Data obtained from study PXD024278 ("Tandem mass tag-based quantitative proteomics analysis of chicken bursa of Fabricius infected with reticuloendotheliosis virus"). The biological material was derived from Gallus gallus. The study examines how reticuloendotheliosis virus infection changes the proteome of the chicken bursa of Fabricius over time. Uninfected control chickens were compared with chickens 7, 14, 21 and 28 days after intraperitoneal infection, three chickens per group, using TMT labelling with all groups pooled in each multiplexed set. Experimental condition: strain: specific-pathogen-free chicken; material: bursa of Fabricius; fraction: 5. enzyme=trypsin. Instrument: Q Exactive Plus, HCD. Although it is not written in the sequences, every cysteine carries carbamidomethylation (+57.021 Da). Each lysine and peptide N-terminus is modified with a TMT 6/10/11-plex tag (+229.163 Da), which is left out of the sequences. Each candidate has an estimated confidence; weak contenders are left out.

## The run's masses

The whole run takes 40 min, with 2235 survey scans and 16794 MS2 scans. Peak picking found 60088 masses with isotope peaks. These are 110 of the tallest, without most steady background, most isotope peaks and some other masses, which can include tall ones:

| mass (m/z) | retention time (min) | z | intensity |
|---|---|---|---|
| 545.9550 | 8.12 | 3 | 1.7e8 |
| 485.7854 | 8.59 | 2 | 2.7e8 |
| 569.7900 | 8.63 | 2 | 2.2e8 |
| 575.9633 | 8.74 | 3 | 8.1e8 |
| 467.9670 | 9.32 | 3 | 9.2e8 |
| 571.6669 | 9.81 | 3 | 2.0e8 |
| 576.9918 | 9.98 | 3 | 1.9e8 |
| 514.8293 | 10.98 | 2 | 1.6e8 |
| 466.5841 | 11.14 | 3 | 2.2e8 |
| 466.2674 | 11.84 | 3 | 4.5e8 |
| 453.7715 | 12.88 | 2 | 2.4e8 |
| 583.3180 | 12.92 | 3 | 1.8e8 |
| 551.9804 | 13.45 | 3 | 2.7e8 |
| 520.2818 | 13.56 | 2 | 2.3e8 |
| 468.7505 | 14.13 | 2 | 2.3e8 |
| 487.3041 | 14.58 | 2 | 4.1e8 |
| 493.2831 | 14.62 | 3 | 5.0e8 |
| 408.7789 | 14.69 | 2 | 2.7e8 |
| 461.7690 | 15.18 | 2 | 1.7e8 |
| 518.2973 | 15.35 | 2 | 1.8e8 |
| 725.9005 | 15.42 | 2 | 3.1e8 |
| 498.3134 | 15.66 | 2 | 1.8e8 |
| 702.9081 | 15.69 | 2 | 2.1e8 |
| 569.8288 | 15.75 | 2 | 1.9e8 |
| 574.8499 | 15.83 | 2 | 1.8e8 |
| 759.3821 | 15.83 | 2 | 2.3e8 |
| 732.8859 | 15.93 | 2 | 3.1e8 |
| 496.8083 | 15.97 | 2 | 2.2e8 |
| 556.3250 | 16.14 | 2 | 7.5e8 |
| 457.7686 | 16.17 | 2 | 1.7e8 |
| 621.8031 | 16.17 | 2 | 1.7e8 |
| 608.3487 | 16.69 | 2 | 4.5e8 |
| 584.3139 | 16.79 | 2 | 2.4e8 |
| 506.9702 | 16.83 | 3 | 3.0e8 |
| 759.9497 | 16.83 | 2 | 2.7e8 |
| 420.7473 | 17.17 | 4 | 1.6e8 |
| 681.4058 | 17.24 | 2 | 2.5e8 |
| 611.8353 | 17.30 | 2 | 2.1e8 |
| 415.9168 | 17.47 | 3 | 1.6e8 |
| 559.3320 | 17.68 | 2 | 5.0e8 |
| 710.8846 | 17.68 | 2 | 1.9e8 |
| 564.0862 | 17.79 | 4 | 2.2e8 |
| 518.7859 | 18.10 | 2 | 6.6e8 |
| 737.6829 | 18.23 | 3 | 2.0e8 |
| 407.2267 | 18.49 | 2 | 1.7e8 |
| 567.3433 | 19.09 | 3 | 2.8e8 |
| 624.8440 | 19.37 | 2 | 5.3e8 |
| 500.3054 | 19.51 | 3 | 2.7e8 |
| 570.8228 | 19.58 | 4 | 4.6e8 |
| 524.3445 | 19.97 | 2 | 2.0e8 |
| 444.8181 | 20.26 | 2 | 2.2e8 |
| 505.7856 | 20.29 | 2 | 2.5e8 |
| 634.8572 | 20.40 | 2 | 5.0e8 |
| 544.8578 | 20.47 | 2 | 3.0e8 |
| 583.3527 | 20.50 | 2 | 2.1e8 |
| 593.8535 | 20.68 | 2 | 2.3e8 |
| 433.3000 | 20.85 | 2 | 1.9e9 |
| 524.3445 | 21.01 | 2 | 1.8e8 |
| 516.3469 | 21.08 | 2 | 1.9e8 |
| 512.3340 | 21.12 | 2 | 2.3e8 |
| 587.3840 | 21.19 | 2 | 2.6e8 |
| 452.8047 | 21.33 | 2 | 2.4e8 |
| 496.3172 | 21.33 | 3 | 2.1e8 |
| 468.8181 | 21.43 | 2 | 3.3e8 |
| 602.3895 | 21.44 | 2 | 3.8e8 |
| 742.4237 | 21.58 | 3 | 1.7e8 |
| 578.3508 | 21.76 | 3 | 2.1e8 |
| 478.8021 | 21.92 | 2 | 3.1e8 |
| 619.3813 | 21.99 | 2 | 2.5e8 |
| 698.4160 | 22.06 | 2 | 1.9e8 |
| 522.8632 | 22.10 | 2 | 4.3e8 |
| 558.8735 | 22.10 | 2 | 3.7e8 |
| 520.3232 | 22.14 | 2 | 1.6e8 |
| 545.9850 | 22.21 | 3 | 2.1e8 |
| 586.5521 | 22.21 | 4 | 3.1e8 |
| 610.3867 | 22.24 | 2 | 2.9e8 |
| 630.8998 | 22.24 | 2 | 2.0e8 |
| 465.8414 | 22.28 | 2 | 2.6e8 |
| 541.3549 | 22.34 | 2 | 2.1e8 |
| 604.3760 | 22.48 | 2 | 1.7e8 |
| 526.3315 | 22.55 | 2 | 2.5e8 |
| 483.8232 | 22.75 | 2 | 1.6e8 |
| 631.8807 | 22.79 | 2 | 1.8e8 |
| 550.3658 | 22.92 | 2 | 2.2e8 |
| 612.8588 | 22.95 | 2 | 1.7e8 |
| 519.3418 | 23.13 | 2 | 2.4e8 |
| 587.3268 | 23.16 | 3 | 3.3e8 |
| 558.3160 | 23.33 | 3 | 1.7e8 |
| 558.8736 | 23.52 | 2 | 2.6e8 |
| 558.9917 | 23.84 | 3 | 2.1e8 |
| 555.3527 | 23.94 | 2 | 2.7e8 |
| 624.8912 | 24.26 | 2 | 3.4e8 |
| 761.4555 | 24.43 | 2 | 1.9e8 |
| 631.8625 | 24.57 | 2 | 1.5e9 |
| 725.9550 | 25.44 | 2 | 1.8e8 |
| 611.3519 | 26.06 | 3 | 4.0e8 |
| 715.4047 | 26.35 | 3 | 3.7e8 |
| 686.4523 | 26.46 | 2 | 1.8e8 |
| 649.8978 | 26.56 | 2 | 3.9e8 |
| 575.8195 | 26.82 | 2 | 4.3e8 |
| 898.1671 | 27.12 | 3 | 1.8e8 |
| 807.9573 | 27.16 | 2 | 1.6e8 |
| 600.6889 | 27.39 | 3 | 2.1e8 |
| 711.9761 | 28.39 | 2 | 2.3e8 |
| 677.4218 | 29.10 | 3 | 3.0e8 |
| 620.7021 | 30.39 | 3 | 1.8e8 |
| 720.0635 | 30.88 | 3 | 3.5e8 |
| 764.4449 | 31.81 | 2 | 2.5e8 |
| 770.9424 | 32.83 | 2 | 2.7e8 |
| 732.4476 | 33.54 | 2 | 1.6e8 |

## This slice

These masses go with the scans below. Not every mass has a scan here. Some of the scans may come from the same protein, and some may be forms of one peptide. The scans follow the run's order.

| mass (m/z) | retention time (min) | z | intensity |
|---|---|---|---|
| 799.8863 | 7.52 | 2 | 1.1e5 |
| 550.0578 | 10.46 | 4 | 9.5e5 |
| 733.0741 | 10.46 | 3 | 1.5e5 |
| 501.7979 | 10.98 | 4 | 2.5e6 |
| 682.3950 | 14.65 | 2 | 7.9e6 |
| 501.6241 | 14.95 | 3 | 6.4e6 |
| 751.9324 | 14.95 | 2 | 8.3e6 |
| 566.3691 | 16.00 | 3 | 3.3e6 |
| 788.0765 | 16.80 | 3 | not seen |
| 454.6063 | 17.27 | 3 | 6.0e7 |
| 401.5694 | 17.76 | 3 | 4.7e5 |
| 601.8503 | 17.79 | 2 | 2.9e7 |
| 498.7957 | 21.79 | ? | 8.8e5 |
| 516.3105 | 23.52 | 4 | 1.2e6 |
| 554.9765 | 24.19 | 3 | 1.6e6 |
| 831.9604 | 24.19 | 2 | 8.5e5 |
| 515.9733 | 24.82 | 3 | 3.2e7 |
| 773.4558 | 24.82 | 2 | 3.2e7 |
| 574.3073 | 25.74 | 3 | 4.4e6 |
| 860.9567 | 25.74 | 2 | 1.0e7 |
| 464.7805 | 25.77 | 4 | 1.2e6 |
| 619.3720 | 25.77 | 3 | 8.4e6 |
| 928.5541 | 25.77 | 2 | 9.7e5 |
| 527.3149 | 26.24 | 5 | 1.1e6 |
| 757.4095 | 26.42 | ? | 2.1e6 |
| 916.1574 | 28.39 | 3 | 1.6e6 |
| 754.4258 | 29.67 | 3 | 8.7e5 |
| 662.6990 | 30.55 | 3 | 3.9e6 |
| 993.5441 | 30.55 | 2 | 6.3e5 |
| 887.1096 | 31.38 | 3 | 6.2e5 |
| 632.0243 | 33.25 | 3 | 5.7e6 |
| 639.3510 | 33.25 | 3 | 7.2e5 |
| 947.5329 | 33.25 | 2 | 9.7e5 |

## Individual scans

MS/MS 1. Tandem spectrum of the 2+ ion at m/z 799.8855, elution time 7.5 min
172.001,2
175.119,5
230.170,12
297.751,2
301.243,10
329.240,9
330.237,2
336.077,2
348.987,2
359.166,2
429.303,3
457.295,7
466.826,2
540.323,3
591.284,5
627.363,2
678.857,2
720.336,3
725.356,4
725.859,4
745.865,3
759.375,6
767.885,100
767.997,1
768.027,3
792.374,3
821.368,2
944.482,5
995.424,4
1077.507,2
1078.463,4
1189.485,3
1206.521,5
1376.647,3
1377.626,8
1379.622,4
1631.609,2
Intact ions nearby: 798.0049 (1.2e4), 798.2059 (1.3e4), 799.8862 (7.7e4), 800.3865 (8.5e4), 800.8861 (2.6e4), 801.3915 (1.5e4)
Assigned peaks:
mz,ion
175.12,y1 +R
591.28,y5
720.34,y6 +E
821.37,y7 +T
995.42,y9 +SS
329.24,b1 +V
457.30,b2 +Q
359.17,y3-NH3
627.36,b4-CH4SO
944.48,b7-CH4SO
1077.51,b8-H2O
301.24,a1
429.30,a2
767.89,precursor-CH4SO(2+)
230.17,intact tag
Hits:
- VQM[Oxidation]SSTESQNSR, probability 99%
From: TATA element modulatory factor 1 (TMF1, A0A8V0ZBG5)

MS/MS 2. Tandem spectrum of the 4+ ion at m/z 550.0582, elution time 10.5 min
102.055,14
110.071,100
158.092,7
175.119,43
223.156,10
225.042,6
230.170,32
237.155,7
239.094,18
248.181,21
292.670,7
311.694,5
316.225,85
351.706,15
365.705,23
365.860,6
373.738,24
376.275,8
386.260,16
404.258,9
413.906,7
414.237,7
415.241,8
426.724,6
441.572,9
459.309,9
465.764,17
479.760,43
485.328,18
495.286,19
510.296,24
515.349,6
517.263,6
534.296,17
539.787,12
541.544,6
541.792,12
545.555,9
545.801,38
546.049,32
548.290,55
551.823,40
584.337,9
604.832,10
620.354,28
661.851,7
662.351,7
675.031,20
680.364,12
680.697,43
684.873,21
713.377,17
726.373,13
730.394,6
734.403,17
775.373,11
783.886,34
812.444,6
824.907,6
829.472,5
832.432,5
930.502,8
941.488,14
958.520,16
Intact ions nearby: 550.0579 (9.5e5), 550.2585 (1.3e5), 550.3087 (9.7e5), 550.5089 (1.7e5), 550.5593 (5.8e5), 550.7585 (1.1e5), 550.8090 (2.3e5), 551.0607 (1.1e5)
Assigned peaks:
mz,ion
175.12,y1 +R
316.23,y3(2+) +VK
373.74,y4(2+) +D
495.29,y6(2+) +NE
551.82,y7(2+) +L
620.35,y8(2+) +H
413.91,y8(3+)
684.87,y9(2+) +E
734.40,y10(2+) +V
237.16,b2(2+) +RS
365.71,b4(2+) +QE
829.47,b5 +V
415.24,b5(2+)
958.52,b6 +E
479.76,b6(2+)
548.29,b7(2+) +H
365.86,b7(3+)
604.83,b8(2+) +L
661.85,b9(2+) +N
441.57,b9(3+)
726.37,b10(2+) +E
783.89,b11(2+) +D
675.03,b13(3+) +VK
158.09,y1-NH3
515.35,y2-NH3
584.34,b3-NH3
292.67,b3-NH3(2+)
713.38,b4-NH3
812.44,b5-NH3
941.49,b6-NH3
775.37,b11-NH3(2+)
824.91,b12-NH3(2+)
545.56,precursor-H2O(4+)
545.80,precursor-NH3(4+)
102.06,immonium E
110.07,immonium H
230.17,intact tag
414.24,y8(3+) iso1
546.05,precursor-NH3(4+) iso1
662.35,b9(2+) iso1
Hits:
- RSQEVEHLNEDVKR, probability 99%
From: Nucleoprotein TPR (TPR, A0A8V0ZIK0)

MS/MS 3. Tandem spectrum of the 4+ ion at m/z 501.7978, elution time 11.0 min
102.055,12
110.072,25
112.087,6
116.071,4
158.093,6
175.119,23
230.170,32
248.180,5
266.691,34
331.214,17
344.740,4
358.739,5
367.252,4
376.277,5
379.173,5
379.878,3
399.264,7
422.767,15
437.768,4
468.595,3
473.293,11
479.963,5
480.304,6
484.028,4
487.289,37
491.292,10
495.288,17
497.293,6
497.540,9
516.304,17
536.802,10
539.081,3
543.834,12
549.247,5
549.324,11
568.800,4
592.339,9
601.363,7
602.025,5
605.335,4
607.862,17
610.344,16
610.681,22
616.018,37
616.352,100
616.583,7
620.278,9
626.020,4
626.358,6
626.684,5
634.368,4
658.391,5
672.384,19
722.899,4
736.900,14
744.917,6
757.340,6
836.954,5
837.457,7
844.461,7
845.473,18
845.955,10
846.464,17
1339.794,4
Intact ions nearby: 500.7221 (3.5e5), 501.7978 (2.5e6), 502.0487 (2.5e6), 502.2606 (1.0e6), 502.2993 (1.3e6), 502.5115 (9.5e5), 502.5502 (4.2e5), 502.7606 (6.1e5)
Assigned peaks:
mz,ion
175.12,y1 +R
266.69,y2(2+) +K
331.21,y3(2+) +E
516.30,y6(2+) +LQE
549.32,y9(3+) +KQE
358.74,b2(2+) +EK
422.77,b3(2+) +Q
487.29,b4(2+) +E
543.83,b5(2+) +L
607.86,b6(2+) +Q
672.38,b7(2+) +E
736.90,b8(2+) +E
610.68,b9(3+) +K
158.09,y1-NH3
497.29,precursor-H2O(4+)
497.54,precursor-NH3(4+)
616.35,int EEK
102.06,immonium E
112.09,immonium R-NH3
230.17,intact tag
Hits:
- EKQELQEEKR, probability 99%
From: Nucleoprotein TPR (TPR, A0A8V0ZIK0)

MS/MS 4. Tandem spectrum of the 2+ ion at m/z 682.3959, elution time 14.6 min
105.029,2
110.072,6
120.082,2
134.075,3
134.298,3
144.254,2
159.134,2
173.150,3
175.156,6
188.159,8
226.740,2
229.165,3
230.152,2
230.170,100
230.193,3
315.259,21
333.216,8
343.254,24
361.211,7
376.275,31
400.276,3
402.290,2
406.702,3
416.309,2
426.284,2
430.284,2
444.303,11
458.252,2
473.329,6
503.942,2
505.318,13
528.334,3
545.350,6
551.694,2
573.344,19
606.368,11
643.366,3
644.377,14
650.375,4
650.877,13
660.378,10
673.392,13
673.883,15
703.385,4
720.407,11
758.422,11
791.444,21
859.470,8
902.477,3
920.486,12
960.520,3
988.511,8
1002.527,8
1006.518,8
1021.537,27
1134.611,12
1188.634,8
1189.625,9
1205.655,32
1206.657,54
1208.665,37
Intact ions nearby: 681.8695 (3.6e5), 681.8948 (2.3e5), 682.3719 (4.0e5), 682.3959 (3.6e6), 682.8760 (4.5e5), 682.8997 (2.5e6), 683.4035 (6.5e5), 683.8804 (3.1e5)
Assigned peaks:
mz,ion
376.28,y1 +K
505.32,y2 +E
606.37,y3 +T
720.41,y4 +N
791.44,y5 +A
920.49,y6 +E
1021.54,y7 +T
343.25,b1 +L
444.30,b2 +T
573.34,b3 +E
644.38,b4 +A
758.42,b5 +N
859.47,b6 +T
988.51,b7 +E
703.39,y4-NH3
902.48,y6-H2O
315.26,a1
416.31,a2
545.35,a3
960.52,a7
673.39,precursor-H2O(2+)
673.88,precursor-NH3(2+)
230.17,intact tag
Hits:
- LTEANTEK, probability 99%
From: Nucleoprotein TPR (TPR, A0A8V0ZIK0)

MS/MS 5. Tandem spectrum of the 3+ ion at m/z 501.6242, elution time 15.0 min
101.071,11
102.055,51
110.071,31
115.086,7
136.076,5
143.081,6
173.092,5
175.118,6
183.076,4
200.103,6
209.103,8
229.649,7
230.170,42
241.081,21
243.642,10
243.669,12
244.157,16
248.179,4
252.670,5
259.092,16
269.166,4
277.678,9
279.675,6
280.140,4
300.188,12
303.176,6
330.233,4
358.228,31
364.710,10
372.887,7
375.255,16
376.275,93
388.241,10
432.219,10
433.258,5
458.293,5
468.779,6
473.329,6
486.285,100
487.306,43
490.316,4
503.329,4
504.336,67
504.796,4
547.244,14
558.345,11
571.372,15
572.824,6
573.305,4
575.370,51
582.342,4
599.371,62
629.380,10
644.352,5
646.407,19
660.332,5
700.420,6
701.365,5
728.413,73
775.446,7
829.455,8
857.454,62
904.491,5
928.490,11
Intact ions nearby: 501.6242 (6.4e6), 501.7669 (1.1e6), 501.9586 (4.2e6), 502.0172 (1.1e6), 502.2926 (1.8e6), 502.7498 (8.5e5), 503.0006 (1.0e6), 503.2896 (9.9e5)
Assigned peaks:
mz,ion
376.28,y1 +K
504.34,y2 +Q
252.67,y2(2+)
575.37,y3 +A
646.41,y4 +A
775.45,y5 +E
904.49,y6 +E
358.23,b1 +Q
486.29,b2 +Q
599.37,b3 +L
728.41,b4 +E
857.45,b5 +E
928.49,b6 +A
487.31,y2-NH3
244.16,y2-NH3(2+)
558.35,y3-NH3
279.68,y3-NH3(2+)
629.38,y4-NH3
582.34,b3-NH3
330.23,a1
458.29,a2
571.37,a3
700.42,a4
829.46,a5
115.09,int AA-CO
143.08,int AA
200.10,int AQ
241.08,int EE-H2O
259.09,int EE
101.07,immonium Q
102.06,immonium E
230.17,intact tag
Hits:
- QQLEEAAQK, probability 99%
From: Nucleoprotein TPR (TPR, A0A8V0ZIK0)

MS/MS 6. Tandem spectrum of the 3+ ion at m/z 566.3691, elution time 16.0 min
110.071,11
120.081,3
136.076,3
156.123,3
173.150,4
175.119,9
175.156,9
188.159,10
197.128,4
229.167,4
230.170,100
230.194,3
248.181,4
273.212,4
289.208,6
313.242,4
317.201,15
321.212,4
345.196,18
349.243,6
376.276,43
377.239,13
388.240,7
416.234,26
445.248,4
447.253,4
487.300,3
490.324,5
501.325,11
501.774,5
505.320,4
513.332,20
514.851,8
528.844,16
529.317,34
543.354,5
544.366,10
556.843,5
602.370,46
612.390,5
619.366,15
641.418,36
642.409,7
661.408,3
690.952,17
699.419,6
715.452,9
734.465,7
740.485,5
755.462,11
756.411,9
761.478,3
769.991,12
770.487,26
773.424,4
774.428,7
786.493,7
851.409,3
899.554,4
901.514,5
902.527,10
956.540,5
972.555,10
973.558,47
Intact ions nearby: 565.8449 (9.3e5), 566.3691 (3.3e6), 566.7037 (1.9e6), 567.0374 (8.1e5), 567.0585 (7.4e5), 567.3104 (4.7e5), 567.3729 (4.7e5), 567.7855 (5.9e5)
Assigned peaks:
mz,ion
376.28,y1 +K
544.37,y3 +PA
641.42,y4 +P
321.21,y4(2+)
543.35,y6(2+) +SK
690.95,y9(2+) +PVV
317.20,b1 +S
612.39,b4 +PVV
699.42,b5 +S
528.84,b6(2+) +K
661.41,b9(2+) +PPA
289.21,a1
740.49,int PVVSK
230.17,intact tag
Hits:
- SPVVSKPPAK, probability 99%
From: TATA element modulatory factor 1 (TMF1, A0A8V0ZBG5)

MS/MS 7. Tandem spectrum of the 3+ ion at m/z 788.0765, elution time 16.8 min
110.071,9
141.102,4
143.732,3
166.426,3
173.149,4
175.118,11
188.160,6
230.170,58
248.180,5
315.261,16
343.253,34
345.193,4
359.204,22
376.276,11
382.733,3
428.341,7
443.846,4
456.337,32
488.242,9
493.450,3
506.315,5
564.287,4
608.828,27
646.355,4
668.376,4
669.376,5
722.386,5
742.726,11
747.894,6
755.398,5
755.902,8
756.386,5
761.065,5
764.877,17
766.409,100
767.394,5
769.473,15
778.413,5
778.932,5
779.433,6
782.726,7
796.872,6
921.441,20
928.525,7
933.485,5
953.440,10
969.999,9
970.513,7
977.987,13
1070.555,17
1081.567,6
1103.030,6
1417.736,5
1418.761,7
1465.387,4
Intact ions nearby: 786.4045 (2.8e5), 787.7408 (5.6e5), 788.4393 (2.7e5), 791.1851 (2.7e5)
Assigned peaks:
mz,ion
175.12,y1 +R
359.20,y3 +PS
488.24,y4 +E
608.83,y8(2+)
796.87,y11(2+) +M[Oxidation]ND
953.44,y14(2+) +PTD
343.25,b1 +I
456.34,b2 +I
769.47,b5 +PTD
764.88,y11-CH4SO(2+)
921.44,y14-CH4SO(2+)
1081.57,b8-CH4SO
315.26,a1
428.34,a2
766.41,precursor-CH4SO(3+)
230.17,intact tag
Hits:
- IIPTDM[Oxidation]NDQNKEEPSR selected as M+1, probability 85%
From: Mannosyltransferase (ALG9, A0A8V0ZKG9)

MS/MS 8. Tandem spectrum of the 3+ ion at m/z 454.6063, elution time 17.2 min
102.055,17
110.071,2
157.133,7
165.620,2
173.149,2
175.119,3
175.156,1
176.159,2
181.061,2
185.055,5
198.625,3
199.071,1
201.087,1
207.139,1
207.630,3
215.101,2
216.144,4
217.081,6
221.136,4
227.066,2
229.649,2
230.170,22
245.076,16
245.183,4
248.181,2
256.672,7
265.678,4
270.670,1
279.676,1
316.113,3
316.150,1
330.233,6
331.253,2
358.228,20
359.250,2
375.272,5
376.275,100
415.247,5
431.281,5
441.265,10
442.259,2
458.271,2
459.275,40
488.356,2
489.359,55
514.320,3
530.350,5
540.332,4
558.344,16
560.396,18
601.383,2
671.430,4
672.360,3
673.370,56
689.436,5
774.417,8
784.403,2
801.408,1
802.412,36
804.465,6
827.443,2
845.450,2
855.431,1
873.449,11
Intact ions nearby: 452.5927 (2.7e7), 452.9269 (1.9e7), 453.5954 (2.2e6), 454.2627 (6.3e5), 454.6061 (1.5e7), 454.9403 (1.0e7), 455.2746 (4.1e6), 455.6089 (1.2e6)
Assigned peaks:
mz,ion
376.28,y1 +K
489.36,y2 +L
245.18,y2(2+)
560.40,y3 +A
689.44,y4 +E
804.47,y5 +D
358.23,b1 +Q
459.28,b2 +T
558.34,b3 +V
673.37,b4 +D
802.41,b5 +E
873.45,b6 +A
359.25,y1-NH3
671.43,y4-H2O
441.27,b2-H2O
540.33,b3-H2O
784.40,b5-H2O
855.43,b6-H2O
330.23,a1
431.28,a2
530.35,a3
774.42,a5
845.45,a6
201.09,int EA
215.10,int VD
217.08,int DE-CO
227.07,int DE-H2O
245.08,int DE
316.11,int DEA
316.15,int TVD
102.06,immonium E
230.17,intact tag
Hits:
- QTVDEALK, probability 99%
From: Maltose/maltodextrin-binding periplasmic protein (malE, P0AEX9, Escherichia coli)

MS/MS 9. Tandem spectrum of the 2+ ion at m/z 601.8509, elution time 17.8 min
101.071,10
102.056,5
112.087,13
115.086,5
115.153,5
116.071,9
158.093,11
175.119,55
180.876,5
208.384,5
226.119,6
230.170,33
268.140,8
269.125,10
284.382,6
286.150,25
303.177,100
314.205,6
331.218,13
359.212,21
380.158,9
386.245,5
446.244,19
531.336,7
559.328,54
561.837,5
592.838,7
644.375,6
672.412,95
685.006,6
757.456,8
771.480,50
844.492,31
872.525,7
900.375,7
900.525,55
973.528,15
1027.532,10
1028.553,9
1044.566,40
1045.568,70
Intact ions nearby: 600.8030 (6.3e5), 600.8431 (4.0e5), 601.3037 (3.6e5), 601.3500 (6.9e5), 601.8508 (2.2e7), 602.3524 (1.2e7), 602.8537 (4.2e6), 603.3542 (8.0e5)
Assigned peaks:
mz,ion
175.12,y1 +R
303.18,y2 +Q
644.38,y5 +LVE
757.46,y6 +L
844.49,y7 +S
359.21,b1 +E
446.24,b2 +S
559.33,b3 +L
672.41,b4 +L
771.48,b5 +V
900.53,b6 +E
158.09,y1-NH3
286.15,y2-NH3
331.22,a1
531.34,a3
872.53,a6
314.21,int SLL
101.07,immonium Q
102.06,immonium E
112.09,immonium R-NH3
230.17,intact tag
Hits:
- ESLLVEQR, probability 99%
From: Nucleoprotein TPR (TPR, A0A8V0ZIK0)

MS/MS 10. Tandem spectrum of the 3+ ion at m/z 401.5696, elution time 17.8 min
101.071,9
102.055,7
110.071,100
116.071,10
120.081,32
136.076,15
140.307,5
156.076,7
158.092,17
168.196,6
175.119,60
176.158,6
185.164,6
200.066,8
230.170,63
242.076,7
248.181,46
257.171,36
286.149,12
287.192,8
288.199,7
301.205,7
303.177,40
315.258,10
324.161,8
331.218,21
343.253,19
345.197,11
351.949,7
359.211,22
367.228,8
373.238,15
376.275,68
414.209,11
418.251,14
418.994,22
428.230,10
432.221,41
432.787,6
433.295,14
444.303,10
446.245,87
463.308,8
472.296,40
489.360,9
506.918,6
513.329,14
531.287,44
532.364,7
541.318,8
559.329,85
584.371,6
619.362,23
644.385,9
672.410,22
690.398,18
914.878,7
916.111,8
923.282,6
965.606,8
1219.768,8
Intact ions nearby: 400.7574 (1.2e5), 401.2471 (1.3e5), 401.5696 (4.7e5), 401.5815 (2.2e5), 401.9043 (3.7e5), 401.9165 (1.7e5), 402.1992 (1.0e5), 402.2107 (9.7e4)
The same neutral mass as scan 9, in a different charge state and at about the same time. The peaks in common include that scan's b1, b2, b3, b4, y1 and y2.
Assigned peaks:
mz,ion
175.12,y1 +R
303.18,y2 +Q
432.22,y3 +E
531.29,y4 +V
359.21,b1 +E
446.25,b2 +S
559.33,b3 +L
672.41,b4 +L
158.09,y1-NH3
286.15,y2-NH3
414.21,y3-H2O
428.23,b2-H2O
541.32,b3-H2O
331.22,a1
418.25,a2
101.07,immonium Q
102.06,immonium E
230.17,intact tag
Hits:
- ESLLVEQR, probability 99%
From: Nucleoprotein TPR (TPR, A0A8V0ZIK0)

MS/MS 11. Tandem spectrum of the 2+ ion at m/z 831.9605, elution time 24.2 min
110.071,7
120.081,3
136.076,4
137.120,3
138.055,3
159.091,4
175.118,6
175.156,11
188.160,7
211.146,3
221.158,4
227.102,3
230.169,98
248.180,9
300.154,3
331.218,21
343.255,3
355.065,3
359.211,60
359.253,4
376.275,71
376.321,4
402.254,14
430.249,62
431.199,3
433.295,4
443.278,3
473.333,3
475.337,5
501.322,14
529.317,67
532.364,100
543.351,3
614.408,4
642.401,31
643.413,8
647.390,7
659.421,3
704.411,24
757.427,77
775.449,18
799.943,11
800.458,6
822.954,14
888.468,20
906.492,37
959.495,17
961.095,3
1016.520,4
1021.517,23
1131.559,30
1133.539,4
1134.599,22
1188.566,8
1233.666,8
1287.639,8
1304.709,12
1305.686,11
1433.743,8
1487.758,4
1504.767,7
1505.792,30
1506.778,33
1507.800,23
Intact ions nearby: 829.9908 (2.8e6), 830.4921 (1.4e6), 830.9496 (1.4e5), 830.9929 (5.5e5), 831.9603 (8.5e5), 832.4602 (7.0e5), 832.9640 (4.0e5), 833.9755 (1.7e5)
Assigned peaks:
mz,ion
376.28,y1 +K
532.36,y3 +GV
647.39,y4 +D
704.41,y5 +G
775.45,y6 +A
906.49,y7 +M
1021.52,y8 +D
1134.60,y9 +I
1233.67,y10 +V
1304.71,y11 +A
359.21,b1 +E
430.25,b2 +A
529.32,b3 +V
642.40,b4 +I
757.43,b5 +D
888.47,b6 +M
959.50,b7 +A
1016.52,b8 +G
1131.56,b9 +D
1188.57,b10 +G
1287.64,b11 +V
331.22,a1
402.25,a2
501.32,a3
614.41,a4
822.95,precursor-H2O(2+)
230.17,intact tag
Hits:
- EAVIDMAGDGVK, probability 99%
From: sphingomyelin phosphodiesterase (LOC121108934, A0A8V0X7P6)

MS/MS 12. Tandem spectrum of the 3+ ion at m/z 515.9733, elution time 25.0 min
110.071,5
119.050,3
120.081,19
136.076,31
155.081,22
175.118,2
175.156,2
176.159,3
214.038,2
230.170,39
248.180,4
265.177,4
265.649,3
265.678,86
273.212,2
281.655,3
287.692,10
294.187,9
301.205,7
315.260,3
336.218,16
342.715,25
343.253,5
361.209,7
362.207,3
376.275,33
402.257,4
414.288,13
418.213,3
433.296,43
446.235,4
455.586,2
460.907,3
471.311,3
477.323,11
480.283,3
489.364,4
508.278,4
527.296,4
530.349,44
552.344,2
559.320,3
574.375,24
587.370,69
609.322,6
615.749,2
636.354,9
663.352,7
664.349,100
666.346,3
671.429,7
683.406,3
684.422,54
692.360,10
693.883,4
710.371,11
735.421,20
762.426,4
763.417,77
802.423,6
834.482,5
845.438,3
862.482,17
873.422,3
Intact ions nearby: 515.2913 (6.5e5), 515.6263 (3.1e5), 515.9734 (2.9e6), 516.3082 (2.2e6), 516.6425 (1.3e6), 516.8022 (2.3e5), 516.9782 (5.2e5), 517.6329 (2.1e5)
Assigned peaks:
mz,ion
376.28,y1 +K
433.30,y2 +G
530.35,y3 +P
265.68,y3(2+)
587.37,y4 +G
294.19,y4(2+)
684.42,y5 +P
342.72,y5(2+)
301.21,b1 +A
402.26,b2 +T
664.35,b4 +DF
763.42,b5 +V
862.48,b6 +V
273.21,a1
636.35,a4
735.42,a5
155.08,int PG
120.08,immonium F
230.17,intact tag
Hits:
- ATDFVVPGPGK, probability 99%
From: Isocitrate dehydrogenase [NADP] (IDH1, A0A8V0ZPK4)
Probably co-isolated: MFTTYPPTK (3+), giving y2 477.32, b2 508.28, y3 574.38, b3 609.32, y4 671.43, b4 710.37

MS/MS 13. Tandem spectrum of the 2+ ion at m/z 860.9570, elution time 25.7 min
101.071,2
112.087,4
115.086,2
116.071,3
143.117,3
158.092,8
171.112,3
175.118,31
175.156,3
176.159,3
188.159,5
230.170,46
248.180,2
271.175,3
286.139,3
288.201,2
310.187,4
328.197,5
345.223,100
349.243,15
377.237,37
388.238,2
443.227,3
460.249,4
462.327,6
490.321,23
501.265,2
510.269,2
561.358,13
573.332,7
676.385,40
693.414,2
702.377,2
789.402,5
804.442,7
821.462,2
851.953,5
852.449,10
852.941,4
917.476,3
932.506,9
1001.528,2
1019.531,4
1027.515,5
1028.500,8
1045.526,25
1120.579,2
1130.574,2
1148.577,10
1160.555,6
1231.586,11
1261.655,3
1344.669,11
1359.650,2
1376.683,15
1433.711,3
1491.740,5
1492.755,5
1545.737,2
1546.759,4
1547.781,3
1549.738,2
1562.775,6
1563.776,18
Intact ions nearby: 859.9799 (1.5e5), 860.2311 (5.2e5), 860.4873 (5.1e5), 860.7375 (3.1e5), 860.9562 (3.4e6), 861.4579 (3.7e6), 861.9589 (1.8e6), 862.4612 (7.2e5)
Assigned peaks:
mz,ion
175.12,y1 +R
288.20,y2 +L
345.22,y3 +G
460.25,y4 +D
573.33,y5 +I
702.38,y6 +E
789.40,y7 +S
917.48,y8 +Q
1045.53,y9 +Q
1160.56,y10 +D
1231.59,y11 +A
1344.67,y12 +L
377.24,b1 +F
490.32,b2 +L
561.36,b3 +A
676.39,b4 +D
804.44,b5 +Q
932.51,b6 +Q
1019.53,b7 +S
1148.58,b8 +E
1261.66,b9 +I
1376.68,b10 +D
1433.71,b11 +G
158.09,y1-NH3
271.18,y2-NH3
328.20,y3-NH3
443.23,y4-NH3
1027.52,y9-H2O
1028.50,y9-NH3
1001.53,b7-H2O
1130.57,b8-H2O
1359.65,b10-NH3
349.24,a1
462.33,a2
1120.58,a8
851.95,precursor-H2O(2+)
852.45,precursor-NH3(2+)
143.12,int GL-CO
171.11,int GL
286.14,int IDG
101.07,immonium Q
112.09,immonium R-NH3
230.17,intact tag
Hits:
- FLADQQSEIDGLR, probability 99%
From: Nucleoprotein TPR (TPR, A0A8V0ZIK0)

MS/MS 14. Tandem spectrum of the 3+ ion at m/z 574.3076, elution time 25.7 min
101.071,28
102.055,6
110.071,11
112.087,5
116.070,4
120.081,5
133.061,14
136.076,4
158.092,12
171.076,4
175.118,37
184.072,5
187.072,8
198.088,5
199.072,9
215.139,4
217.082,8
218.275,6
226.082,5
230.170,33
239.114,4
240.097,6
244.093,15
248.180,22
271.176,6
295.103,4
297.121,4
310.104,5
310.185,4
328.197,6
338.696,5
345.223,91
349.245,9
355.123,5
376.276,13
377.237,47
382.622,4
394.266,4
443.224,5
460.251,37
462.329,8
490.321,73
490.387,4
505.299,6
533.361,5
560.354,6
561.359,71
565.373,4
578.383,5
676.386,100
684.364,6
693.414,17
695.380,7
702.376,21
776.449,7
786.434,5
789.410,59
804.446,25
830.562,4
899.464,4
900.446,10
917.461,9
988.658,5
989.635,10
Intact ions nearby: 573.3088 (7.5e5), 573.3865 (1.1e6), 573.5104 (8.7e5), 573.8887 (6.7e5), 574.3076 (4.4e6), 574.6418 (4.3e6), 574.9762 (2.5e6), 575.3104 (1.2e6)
Same neutral mass as scan 13, in a different charge state and at about the same time. The peaks in common include that scan's b4, b5, y1, y3, y4, y6, y7 and y8.
Assigned peaks:
mz,ion
175.12,y1 +R
345.22,y3 +GL
460.25,y4 +D
702.38,y6 +EI
789.41,y7 +S
917.46,y8 +Q
377.24,b1 +F
490.32,b2 +L
561.36,b3 +A
676.39,b4 +D
804.45,b5 +Q
158.09,y1-NH3
271.18,y2-NH3
328.20,y3-NH3
443.22,y4-NH3
684.36,y6-H2O
899.46,y8-H2O
900.45,y8-NH3
786.43,b5-H2O
349.25,a1
462.33,a2
533.36,a3
776.45,a5
187.07,int AD
199.07,int SE-H2O
217.08,int SE
244.09,int DQ
101.07,immonium Q
102.06,immonium E
112.09,immonium R-NH3
120.08,immonium F
230.17,intact tag
Hits:
- FLADQQSEIDGLR, probability 99%
From: Nucleoprotein TPR (TPR, A0A8V0ZIK0)

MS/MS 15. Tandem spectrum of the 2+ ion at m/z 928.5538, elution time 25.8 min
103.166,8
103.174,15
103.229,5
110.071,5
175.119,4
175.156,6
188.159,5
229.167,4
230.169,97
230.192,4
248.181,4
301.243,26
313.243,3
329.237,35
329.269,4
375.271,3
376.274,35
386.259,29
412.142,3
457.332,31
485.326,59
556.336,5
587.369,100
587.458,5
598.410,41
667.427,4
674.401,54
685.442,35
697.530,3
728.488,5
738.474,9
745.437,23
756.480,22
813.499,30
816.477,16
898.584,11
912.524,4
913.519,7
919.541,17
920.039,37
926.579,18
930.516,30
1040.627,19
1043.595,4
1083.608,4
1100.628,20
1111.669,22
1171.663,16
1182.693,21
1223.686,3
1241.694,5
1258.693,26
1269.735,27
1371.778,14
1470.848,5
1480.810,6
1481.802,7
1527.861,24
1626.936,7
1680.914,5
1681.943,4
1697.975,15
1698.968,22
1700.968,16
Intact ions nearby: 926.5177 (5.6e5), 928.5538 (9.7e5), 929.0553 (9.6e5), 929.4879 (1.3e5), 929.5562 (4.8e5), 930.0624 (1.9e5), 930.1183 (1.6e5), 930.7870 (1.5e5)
Assigned peaks:
mz,ion
376.27,y1 +K
587.37,y3 +PN
674.40,y4 +S
745.44,y5 +A
816.48,y6 +A
930.52,y7 +N
1043.60,y8 +I
1100.63,y9 +G
1171.66,y10 +A
1258.69,y11 +S
1371.78,y12 +L
1470.85,y13 +V
1527.86,y14 +G
329.24,b1 +V
386.26,b2 +G
485.33,b3 +V
598.41,b4 +L
685.44,b5 +S
756.48,b6 +A
813.50,b7 +G
926.58,b8 +I
1040.63,b9 +N
1111.67,b10 +A
1182.69,b11 +A
1269.74,b12 +S
1480.81,b14 +PN
1083.61,y9-NH3
667.43,b5-H2O
738.47,b6-H2O
301.24,a1
457.33,a3
728.49,a6
898.58,a8
919.54,precursor-H2O(2+)
920.04,precursor-NH3(2+)
230.17,intact tag
1481.80,b14 iso1
Hits:
- VGVLSAGINAASPNK, probability 99%
From: Maltose/maltodextrin-binding periplasmic protein (malE, P0AEX9, Escherichia coli)

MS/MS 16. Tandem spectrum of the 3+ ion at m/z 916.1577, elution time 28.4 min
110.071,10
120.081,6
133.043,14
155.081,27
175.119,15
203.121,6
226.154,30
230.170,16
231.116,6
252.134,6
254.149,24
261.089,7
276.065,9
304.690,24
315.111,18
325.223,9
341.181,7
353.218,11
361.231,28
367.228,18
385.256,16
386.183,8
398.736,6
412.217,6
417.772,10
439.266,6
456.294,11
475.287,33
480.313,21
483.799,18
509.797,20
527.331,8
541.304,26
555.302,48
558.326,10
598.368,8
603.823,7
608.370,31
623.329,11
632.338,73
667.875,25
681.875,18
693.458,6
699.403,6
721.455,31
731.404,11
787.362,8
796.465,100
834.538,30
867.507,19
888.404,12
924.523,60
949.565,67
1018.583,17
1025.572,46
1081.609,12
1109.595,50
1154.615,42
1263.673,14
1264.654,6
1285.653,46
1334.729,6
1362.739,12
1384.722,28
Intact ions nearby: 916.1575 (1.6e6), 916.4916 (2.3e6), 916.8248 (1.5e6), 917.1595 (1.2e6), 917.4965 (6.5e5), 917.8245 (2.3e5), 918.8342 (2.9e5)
Assigned peaks:
mz,ion
175.12,y1 +R
385.26,y3 +PL
456.29,y4 +A
527.33,y5 +A
598.37,y6 +A
796.47,y8 +PT
398.74,y8(2+)
867.51,y9 +A
924.52,y10 +G
1025.57,y11 +T
1154.62,y12 +E
1285.65,y13 +M
1384.72,y14 +V
367.23,b1 +H
480.31,b2 +I
608.37,b3 +Q
304.69,b3(2+)
721.46,b4 +L
361.23,b4(2+)
834.54,b5 +L
417.77,b5(2+)
949.57,b6 +D
475.29,b6(2+)
1109.60,b7 +C
555.30,b7(2+)
603.82,b8(2+) +P
1263.67,b9 +G
632.34,b9(2+)
1362.74,b10 +V
681.88,b10(2+)
731.40,b11(2+) +V
439.27,y4-NH3
623.33,b9-H2O(2+)
693.46,a4
155.08,int PG
203.12,int VM-CO
231.12,int VM
254.15,int PGV
261.09,int ME
276.07,int DC
315.11,int CPG
341.18,int APTA
353.22,int PGVV
412.22,int PTAAA
110.07,immonium H
133.04,immonium C(cam)
230.17,intact tag
Hits:
- HIQLLDCPGVVMETGAPTAAAPLR, probability 99%
From: G protein nucleolar 3 like (GN3L, A0A8V0X039)

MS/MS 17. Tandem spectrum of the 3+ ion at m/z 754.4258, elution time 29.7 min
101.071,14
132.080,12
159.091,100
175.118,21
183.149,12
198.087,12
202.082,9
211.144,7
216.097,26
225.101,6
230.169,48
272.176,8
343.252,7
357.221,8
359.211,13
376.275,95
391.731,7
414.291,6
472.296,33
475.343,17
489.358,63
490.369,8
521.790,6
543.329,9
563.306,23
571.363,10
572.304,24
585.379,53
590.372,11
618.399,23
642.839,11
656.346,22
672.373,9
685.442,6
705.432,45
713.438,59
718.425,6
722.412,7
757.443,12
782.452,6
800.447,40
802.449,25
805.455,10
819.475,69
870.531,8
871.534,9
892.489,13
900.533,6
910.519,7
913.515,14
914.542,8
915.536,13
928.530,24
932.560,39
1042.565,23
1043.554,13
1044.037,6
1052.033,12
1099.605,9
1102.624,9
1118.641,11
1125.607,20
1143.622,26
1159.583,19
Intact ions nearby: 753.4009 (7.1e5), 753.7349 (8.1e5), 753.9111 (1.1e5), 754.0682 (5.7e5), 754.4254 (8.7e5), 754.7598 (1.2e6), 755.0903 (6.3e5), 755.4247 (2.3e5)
Assigned peaks:
mz,ion
376.28,y1 +K
489.36,y2 +L
618.40,y3 +E
705.43,y4 +S
819.48,y5 +N
932.56,y6 +L
1118.64,y7 +W
359.21,b1 +E
472.30,b2 +L
585.38,b3 +L
713.44,b4 +Q
928.53,b6 +SQ
1042.57,b7 +N
1143.62,b8 +T
802.45,y5-NH3
914.54,y6-H2O
915.54,y6-NH3
782.45,b5-H2O
910.52,b6-H2O
1125.61,b8-H2O
685.44,a4
900.53,a6
198.09,int QS-H2O
202.08,int NS
216.10,int QS
101.07,immonium Q
159.09,immonium W
230.17,intact tag
Hits:
- ELLQSQNTWLNSELK, probability 99%
From: Nucleoprotein TPR (TPR, A0A8V0ZIK0)

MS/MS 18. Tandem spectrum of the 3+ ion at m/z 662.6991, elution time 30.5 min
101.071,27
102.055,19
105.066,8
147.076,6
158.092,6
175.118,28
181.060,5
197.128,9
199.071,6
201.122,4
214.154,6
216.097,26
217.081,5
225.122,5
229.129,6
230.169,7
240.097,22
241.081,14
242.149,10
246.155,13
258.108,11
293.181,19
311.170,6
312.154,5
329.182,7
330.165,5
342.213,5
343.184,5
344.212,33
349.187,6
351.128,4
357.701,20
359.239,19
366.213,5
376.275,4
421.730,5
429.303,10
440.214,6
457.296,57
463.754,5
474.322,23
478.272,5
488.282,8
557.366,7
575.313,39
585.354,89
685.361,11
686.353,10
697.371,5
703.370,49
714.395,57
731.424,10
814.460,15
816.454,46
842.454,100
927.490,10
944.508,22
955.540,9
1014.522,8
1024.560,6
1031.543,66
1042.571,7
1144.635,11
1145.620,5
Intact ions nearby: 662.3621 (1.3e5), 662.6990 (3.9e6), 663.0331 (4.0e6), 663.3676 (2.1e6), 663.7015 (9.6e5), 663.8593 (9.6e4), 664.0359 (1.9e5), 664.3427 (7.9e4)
Assigned peaks:
mz,ion
175.12,y1 +R
246.16,y2 +A
359.24,y3 +L
488.28,y4 +E
575.31,y5 +S
703.37,y6 +Q
816.45,y7 +L
944.51,y8 +Q
1031.54,y9 +S
1144.64,y10 +I
344.21,b1 +N
457.30,b2 +L
585.35,b3 +Q
714.40,b4 +E
842.45,b5 +Q
955.54,b6 +I
1042.57,b7 +S
158.09,y1-NH3
229.13,y2-NH3
342.21,y3-NH3
685.36,y6-H2O
343.18,y6-H2O(2+)
927.49,y8-NH3
463.75,y8-H2O(2+)
1014.52,y9-NH3
697.37,b4-NH3
1024.56,b7-H2O
429.30,a2
814.46,a5
199.07,int SE-H2O
201.12,int IS
214.15,int LQ-CO
216.10,int SQ
217.08,int SE
240.10,int QE-H2O
242.15,int LQ
258.11,int QE
311.17,int QIS-H2O
312.15,int SEL-H2O
329.18,int QIS
330.17,int SEL
101.07,immonium Q
102.06,immonium E
230.17,intact tag
Hits:
- NLQEQISQLQSELAR, probability 99%
From: Nucleoprotein TPR (TPR, A0A8V0ZIK0)

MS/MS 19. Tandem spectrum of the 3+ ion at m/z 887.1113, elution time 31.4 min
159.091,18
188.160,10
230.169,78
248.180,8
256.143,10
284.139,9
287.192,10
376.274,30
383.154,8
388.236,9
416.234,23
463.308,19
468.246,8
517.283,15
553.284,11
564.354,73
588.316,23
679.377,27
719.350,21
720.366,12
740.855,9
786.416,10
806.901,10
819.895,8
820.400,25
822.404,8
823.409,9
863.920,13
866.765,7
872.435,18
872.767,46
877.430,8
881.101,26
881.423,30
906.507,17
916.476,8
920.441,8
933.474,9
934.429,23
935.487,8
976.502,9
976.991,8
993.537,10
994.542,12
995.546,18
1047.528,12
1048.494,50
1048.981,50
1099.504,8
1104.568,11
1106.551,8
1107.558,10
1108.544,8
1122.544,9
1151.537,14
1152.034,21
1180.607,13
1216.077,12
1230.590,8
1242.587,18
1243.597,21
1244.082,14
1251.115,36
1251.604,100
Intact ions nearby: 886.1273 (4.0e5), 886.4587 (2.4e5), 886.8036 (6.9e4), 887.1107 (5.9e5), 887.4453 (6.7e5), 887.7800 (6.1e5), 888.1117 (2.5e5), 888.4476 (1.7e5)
Assigned peaks: none
Hits: unknown

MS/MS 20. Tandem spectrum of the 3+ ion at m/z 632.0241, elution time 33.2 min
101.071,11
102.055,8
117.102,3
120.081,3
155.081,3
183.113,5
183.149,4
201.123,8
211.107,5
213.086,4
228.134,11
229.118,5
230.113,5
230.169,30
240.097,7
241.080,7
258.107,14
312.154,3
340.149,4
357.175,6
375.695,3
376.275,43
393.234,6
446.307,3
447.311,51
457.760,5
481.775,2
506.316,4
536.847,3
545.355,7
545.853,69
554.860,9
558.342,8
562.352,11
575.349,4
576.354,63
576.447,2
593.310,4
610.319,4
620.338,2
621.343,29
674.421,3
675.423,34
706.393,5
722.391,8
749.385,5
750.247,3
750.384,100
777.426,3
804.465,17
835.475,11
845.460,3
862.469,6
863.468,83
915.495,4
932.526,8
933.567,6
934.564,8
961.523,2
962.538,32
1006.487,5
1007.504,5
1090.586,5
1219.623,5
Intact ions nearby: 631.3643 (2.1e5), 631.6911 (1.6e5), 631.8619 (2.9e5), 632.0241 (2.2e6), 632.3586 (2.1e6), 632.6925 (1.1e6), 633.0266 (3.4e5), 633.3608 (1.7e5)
Assigned peaks:
mz,ion
376.28,y1 +K
447.31,y2 +A
576.35,y3 +E
675.42,y4 +V
804.47,y5 +E
932.53,y6 +Q
393.23,b1 +Y
506.32,b2 +L
621.34,b3 +D
750.38,b4 +E
863.47,b5 +I
962.54,b6 +V
1090.59,b7 +Q
558.34,y3-H2O
915.50,y6-NH3
457.76,y6-H2O(2+)
845.46,b5-H2O
722.39,a4
835.48,a5
201.12,int LD-CO
228.13,int VQ
229.12,int LD
230.11,int QE-CO
240.10,int QE-H2O
258.11,int QE
357.18,int VQE
101.07,immonium Q
102.06,immonium E
230.17,intact tag
Hits:
- YLDEIVQEVEAK, probability 99%
From: Nucleoprotein TPR (TPR, A0A8V0ZIK0)

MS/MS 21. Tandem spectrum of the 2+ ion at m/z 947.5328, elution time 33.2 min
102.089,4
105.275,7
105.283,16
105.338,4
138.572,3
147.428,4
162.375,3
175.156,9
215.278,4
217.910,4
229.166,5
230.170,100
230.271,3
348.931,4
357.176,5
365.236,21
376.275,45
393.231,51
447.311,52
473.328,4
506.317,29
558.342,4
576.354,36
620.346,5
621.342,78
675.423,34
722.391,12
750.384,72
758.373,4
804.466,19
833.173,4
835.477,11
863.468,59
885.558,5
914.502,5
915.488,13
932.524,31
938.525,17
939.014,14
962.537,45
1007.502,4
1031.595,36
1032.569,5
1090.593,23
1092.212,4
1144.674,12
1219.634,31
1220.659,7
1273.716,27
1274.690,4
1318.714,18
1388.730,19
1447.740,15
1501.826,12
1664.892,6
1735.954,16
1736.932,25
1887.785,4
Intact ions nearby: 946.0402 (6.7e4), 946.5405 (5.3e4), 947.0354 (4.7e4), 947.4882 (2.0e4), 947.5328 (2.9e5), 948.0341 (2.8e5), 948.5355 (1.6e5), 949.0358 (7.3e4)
Same neutral mass as scan 20, at another charge and at about the same time. Shared peaks include scan 20's b6, b7, y1, y2, y3, y4, y5 and y6.
Assigned peaks:
mz,ion
376.28,y1 +K
447.31,y2 +A
576.35,y3 +E
675.42,y4 +V
804.47,y5 +E
932.52,y6 +Q
1031.60,y7 +V
1144.67,y8 +I
1273.72,y9 +E
1388.73,y10 +D
1501.83,y11 +L
393.23,b1 +Y
506.32,b2 +L
621.34,b3 +D
750.38,b4 +E
863.47,b5 +I
962.54,b6 +V
1090.59,b7 +Q
1219.63,b8 +E
1318.71,b9 +V
1447.74,b10 +E
558.34,y3-H2O
914.50,y6-H2O
915.49,y6-NH3
365.24,a1
722.39,a4
835.48,a5
938.53,precursor-H2O(2+)
939.01,precursor-NH3(2+)
357.18,int VQE
230.17,intact tag
Hits:
- YLDEIVQEVEAK, probability 99%
From: Nucleoprotein TPR (TPR, A0A8V0ZIK0)

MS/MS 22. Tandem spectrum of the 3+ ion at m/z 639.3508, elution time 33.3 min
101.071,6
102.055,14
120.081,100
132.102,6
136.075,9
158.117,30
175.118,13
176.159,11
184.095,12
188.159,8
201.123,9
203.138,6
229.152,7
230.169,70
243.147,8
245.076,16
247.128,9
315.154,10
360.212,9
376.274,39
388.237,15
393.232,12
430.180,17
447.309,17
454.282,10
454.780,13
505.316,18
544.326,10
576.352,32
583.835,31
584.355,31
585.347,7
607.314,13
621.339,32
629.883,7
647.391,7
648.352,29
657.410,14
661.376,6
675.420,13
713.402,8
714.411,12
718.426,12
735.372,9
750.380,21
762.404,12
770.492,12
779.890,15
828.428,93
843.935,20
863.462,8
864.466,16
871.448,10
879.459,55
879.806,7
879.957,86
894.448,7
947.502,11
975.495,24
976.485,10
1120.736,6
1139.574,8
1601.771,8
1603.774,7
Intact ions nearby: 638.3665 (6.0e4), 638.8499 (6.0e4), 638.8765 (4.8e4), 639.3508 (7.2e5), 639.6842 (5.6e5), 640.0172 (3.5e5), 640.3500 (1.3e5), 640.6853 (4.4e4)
Against scan 21, this peptide measures about 21.98 Da heavier. The peaks in common include scan 21's b1, b3, b4, b5, y1, y2, y3 and y4.
Assigned peaks:
mz,ion
376.27,y1 +K
447.31,y2 +A
576.35,y3 +E
675.42,y4 +V
583.84,y8(2+)
648.35,y9(2+) +E
762.40,y11(2+) +LD
393.23,b1 +Y
621.34,b3 +LD
750.38,b4 +E
863.46,b5 +I
657.41,y4-H2O
101.07,immonium Q
102.06,immonium E
136.08,immonium Y
230.17,intact tag
Hits:
- YLDEIVQEVEAK with a sodium ion in place of a proton (+21.982 Da) (unlocalised), probability 90%
From: Nucleoprotein TPR (TPR, A0A8V0ZIK0)

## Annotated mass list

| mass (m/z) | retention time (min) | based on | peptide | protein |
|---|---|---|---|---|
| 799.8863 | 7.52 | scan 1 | VQM[Oxidation]SSTESQNSR | TMF1 |
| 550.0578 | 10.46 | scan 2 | RSQEVEHLNEDVKR | TPR |
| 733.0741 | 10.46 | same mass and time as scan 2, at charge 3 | RSQEVEHLNEDVKR | TPR |
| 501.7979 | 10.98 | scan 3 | EKQELQEEKR | TPR |
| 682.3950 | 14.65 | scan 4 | LTEANTEK | TPR |
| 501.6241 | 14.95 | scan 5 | QQLEEAAQK | TPR |
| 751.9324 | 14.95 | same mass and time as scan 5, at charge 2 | QQLEEAAQK | TPR |
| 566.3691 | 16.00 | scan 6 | SPVVSKPPAK | TMF1 |
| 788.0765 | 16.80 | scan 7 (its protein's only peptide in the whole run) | IIPTDM[Oxidation]NDQNKEEPSR selected as M+1 | ALG9 (rests on one peptide) |
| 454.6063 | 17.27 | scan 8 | QTVDEALK | malE |
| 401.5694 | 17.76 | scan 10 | ESLLVEQR | TPR |
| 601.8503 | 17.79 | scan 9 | ESLLVEQR | TPR |
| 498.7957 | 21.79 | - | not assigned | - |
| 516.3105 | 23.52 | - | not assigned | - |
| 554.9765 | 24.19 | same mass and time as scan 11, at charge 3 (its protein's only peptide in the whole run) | EAVIDMAGDGVK | sphingomyelin phosphodiesterase (A0A8V0X7P6) (rests on one peptide) |
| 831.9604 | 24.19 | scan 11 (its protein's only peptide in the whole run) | EAVIDMAGDGVK | sphingomyelin phosphodiesterase (A0A8V0X7P6) (rests on one peptide) |
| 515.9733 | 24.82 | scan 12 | ATDFVVPGPGK | IDH1 |
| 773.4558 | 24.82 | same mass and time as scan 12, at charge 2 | ATDFVVPGPGK | IDH1 |
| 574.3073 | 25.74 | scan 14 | FLADQQSEIDGLR | TPR |
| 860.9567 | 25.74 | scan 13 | FLADQQSEIDGLR | TPR |
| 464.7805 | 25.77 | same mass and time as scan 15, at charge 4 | VGVLSAGINAASPNK | malE |
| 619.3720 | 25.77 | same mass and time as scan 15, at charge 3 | VGVLSAGINAASPNK | malE |
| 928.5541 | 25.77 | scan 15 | VGVLSAGINAASPNK | malE |
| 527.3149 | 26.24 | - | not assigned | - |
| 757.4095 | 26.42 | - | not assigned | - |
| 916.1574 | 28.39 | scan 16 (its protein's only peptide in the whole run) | HIQLLDCPGVVMETGAPTAAAPLR | GN3L (rests on one peptide) |
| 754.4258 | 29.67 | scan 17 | ELLQSQNTWLNSELK | TPR |
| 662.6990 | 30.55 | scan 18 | NLQEQISQLQSELAR | TPR |
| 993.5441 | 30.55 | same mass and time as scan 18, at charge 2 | NLQEQISQLQSELAR | TPR |
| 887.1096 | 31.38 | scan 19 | not assigned | - |
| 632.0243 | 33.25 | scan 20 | YLDEIVQEVEAK | TPR |
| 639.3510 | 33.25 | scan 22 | YLDEIVQEVEAK with a sodium ion in place of a proton (+21.982 Da) (unlocalised) | TPR |
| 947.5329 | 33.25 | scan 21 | YLDEIVQEVEAK | TPR |

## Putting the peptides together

- Scans 1 and 6: 2 peptides of TATA element modulatory factor 1 (TMF1, A0A8V0ZBG5). These scans cover residues 114-123 and 840-851 of its 1108 residues.
- Scans 2, 3, 4, 5, 9, 10, 13, 14, 17, 18, 20, 21 and 22: 9 peptides of Nucleoprotein TPR (TPR, A0A8V0ZIK0). These scans cover residues 114-126, 220-233, 238-245, 274-288, 508-519, 891-898, 1103-1112, 1200-1208 and 1603-1617 of its 2454 residues.
- Scans 8 and 15: 2 peptides of Maltose/maltodextrin-binding periplasmic protein (malE, P0AEX9, Escherichia coli). These scans cover residues 285-299 and 381-388 of its 396 residues.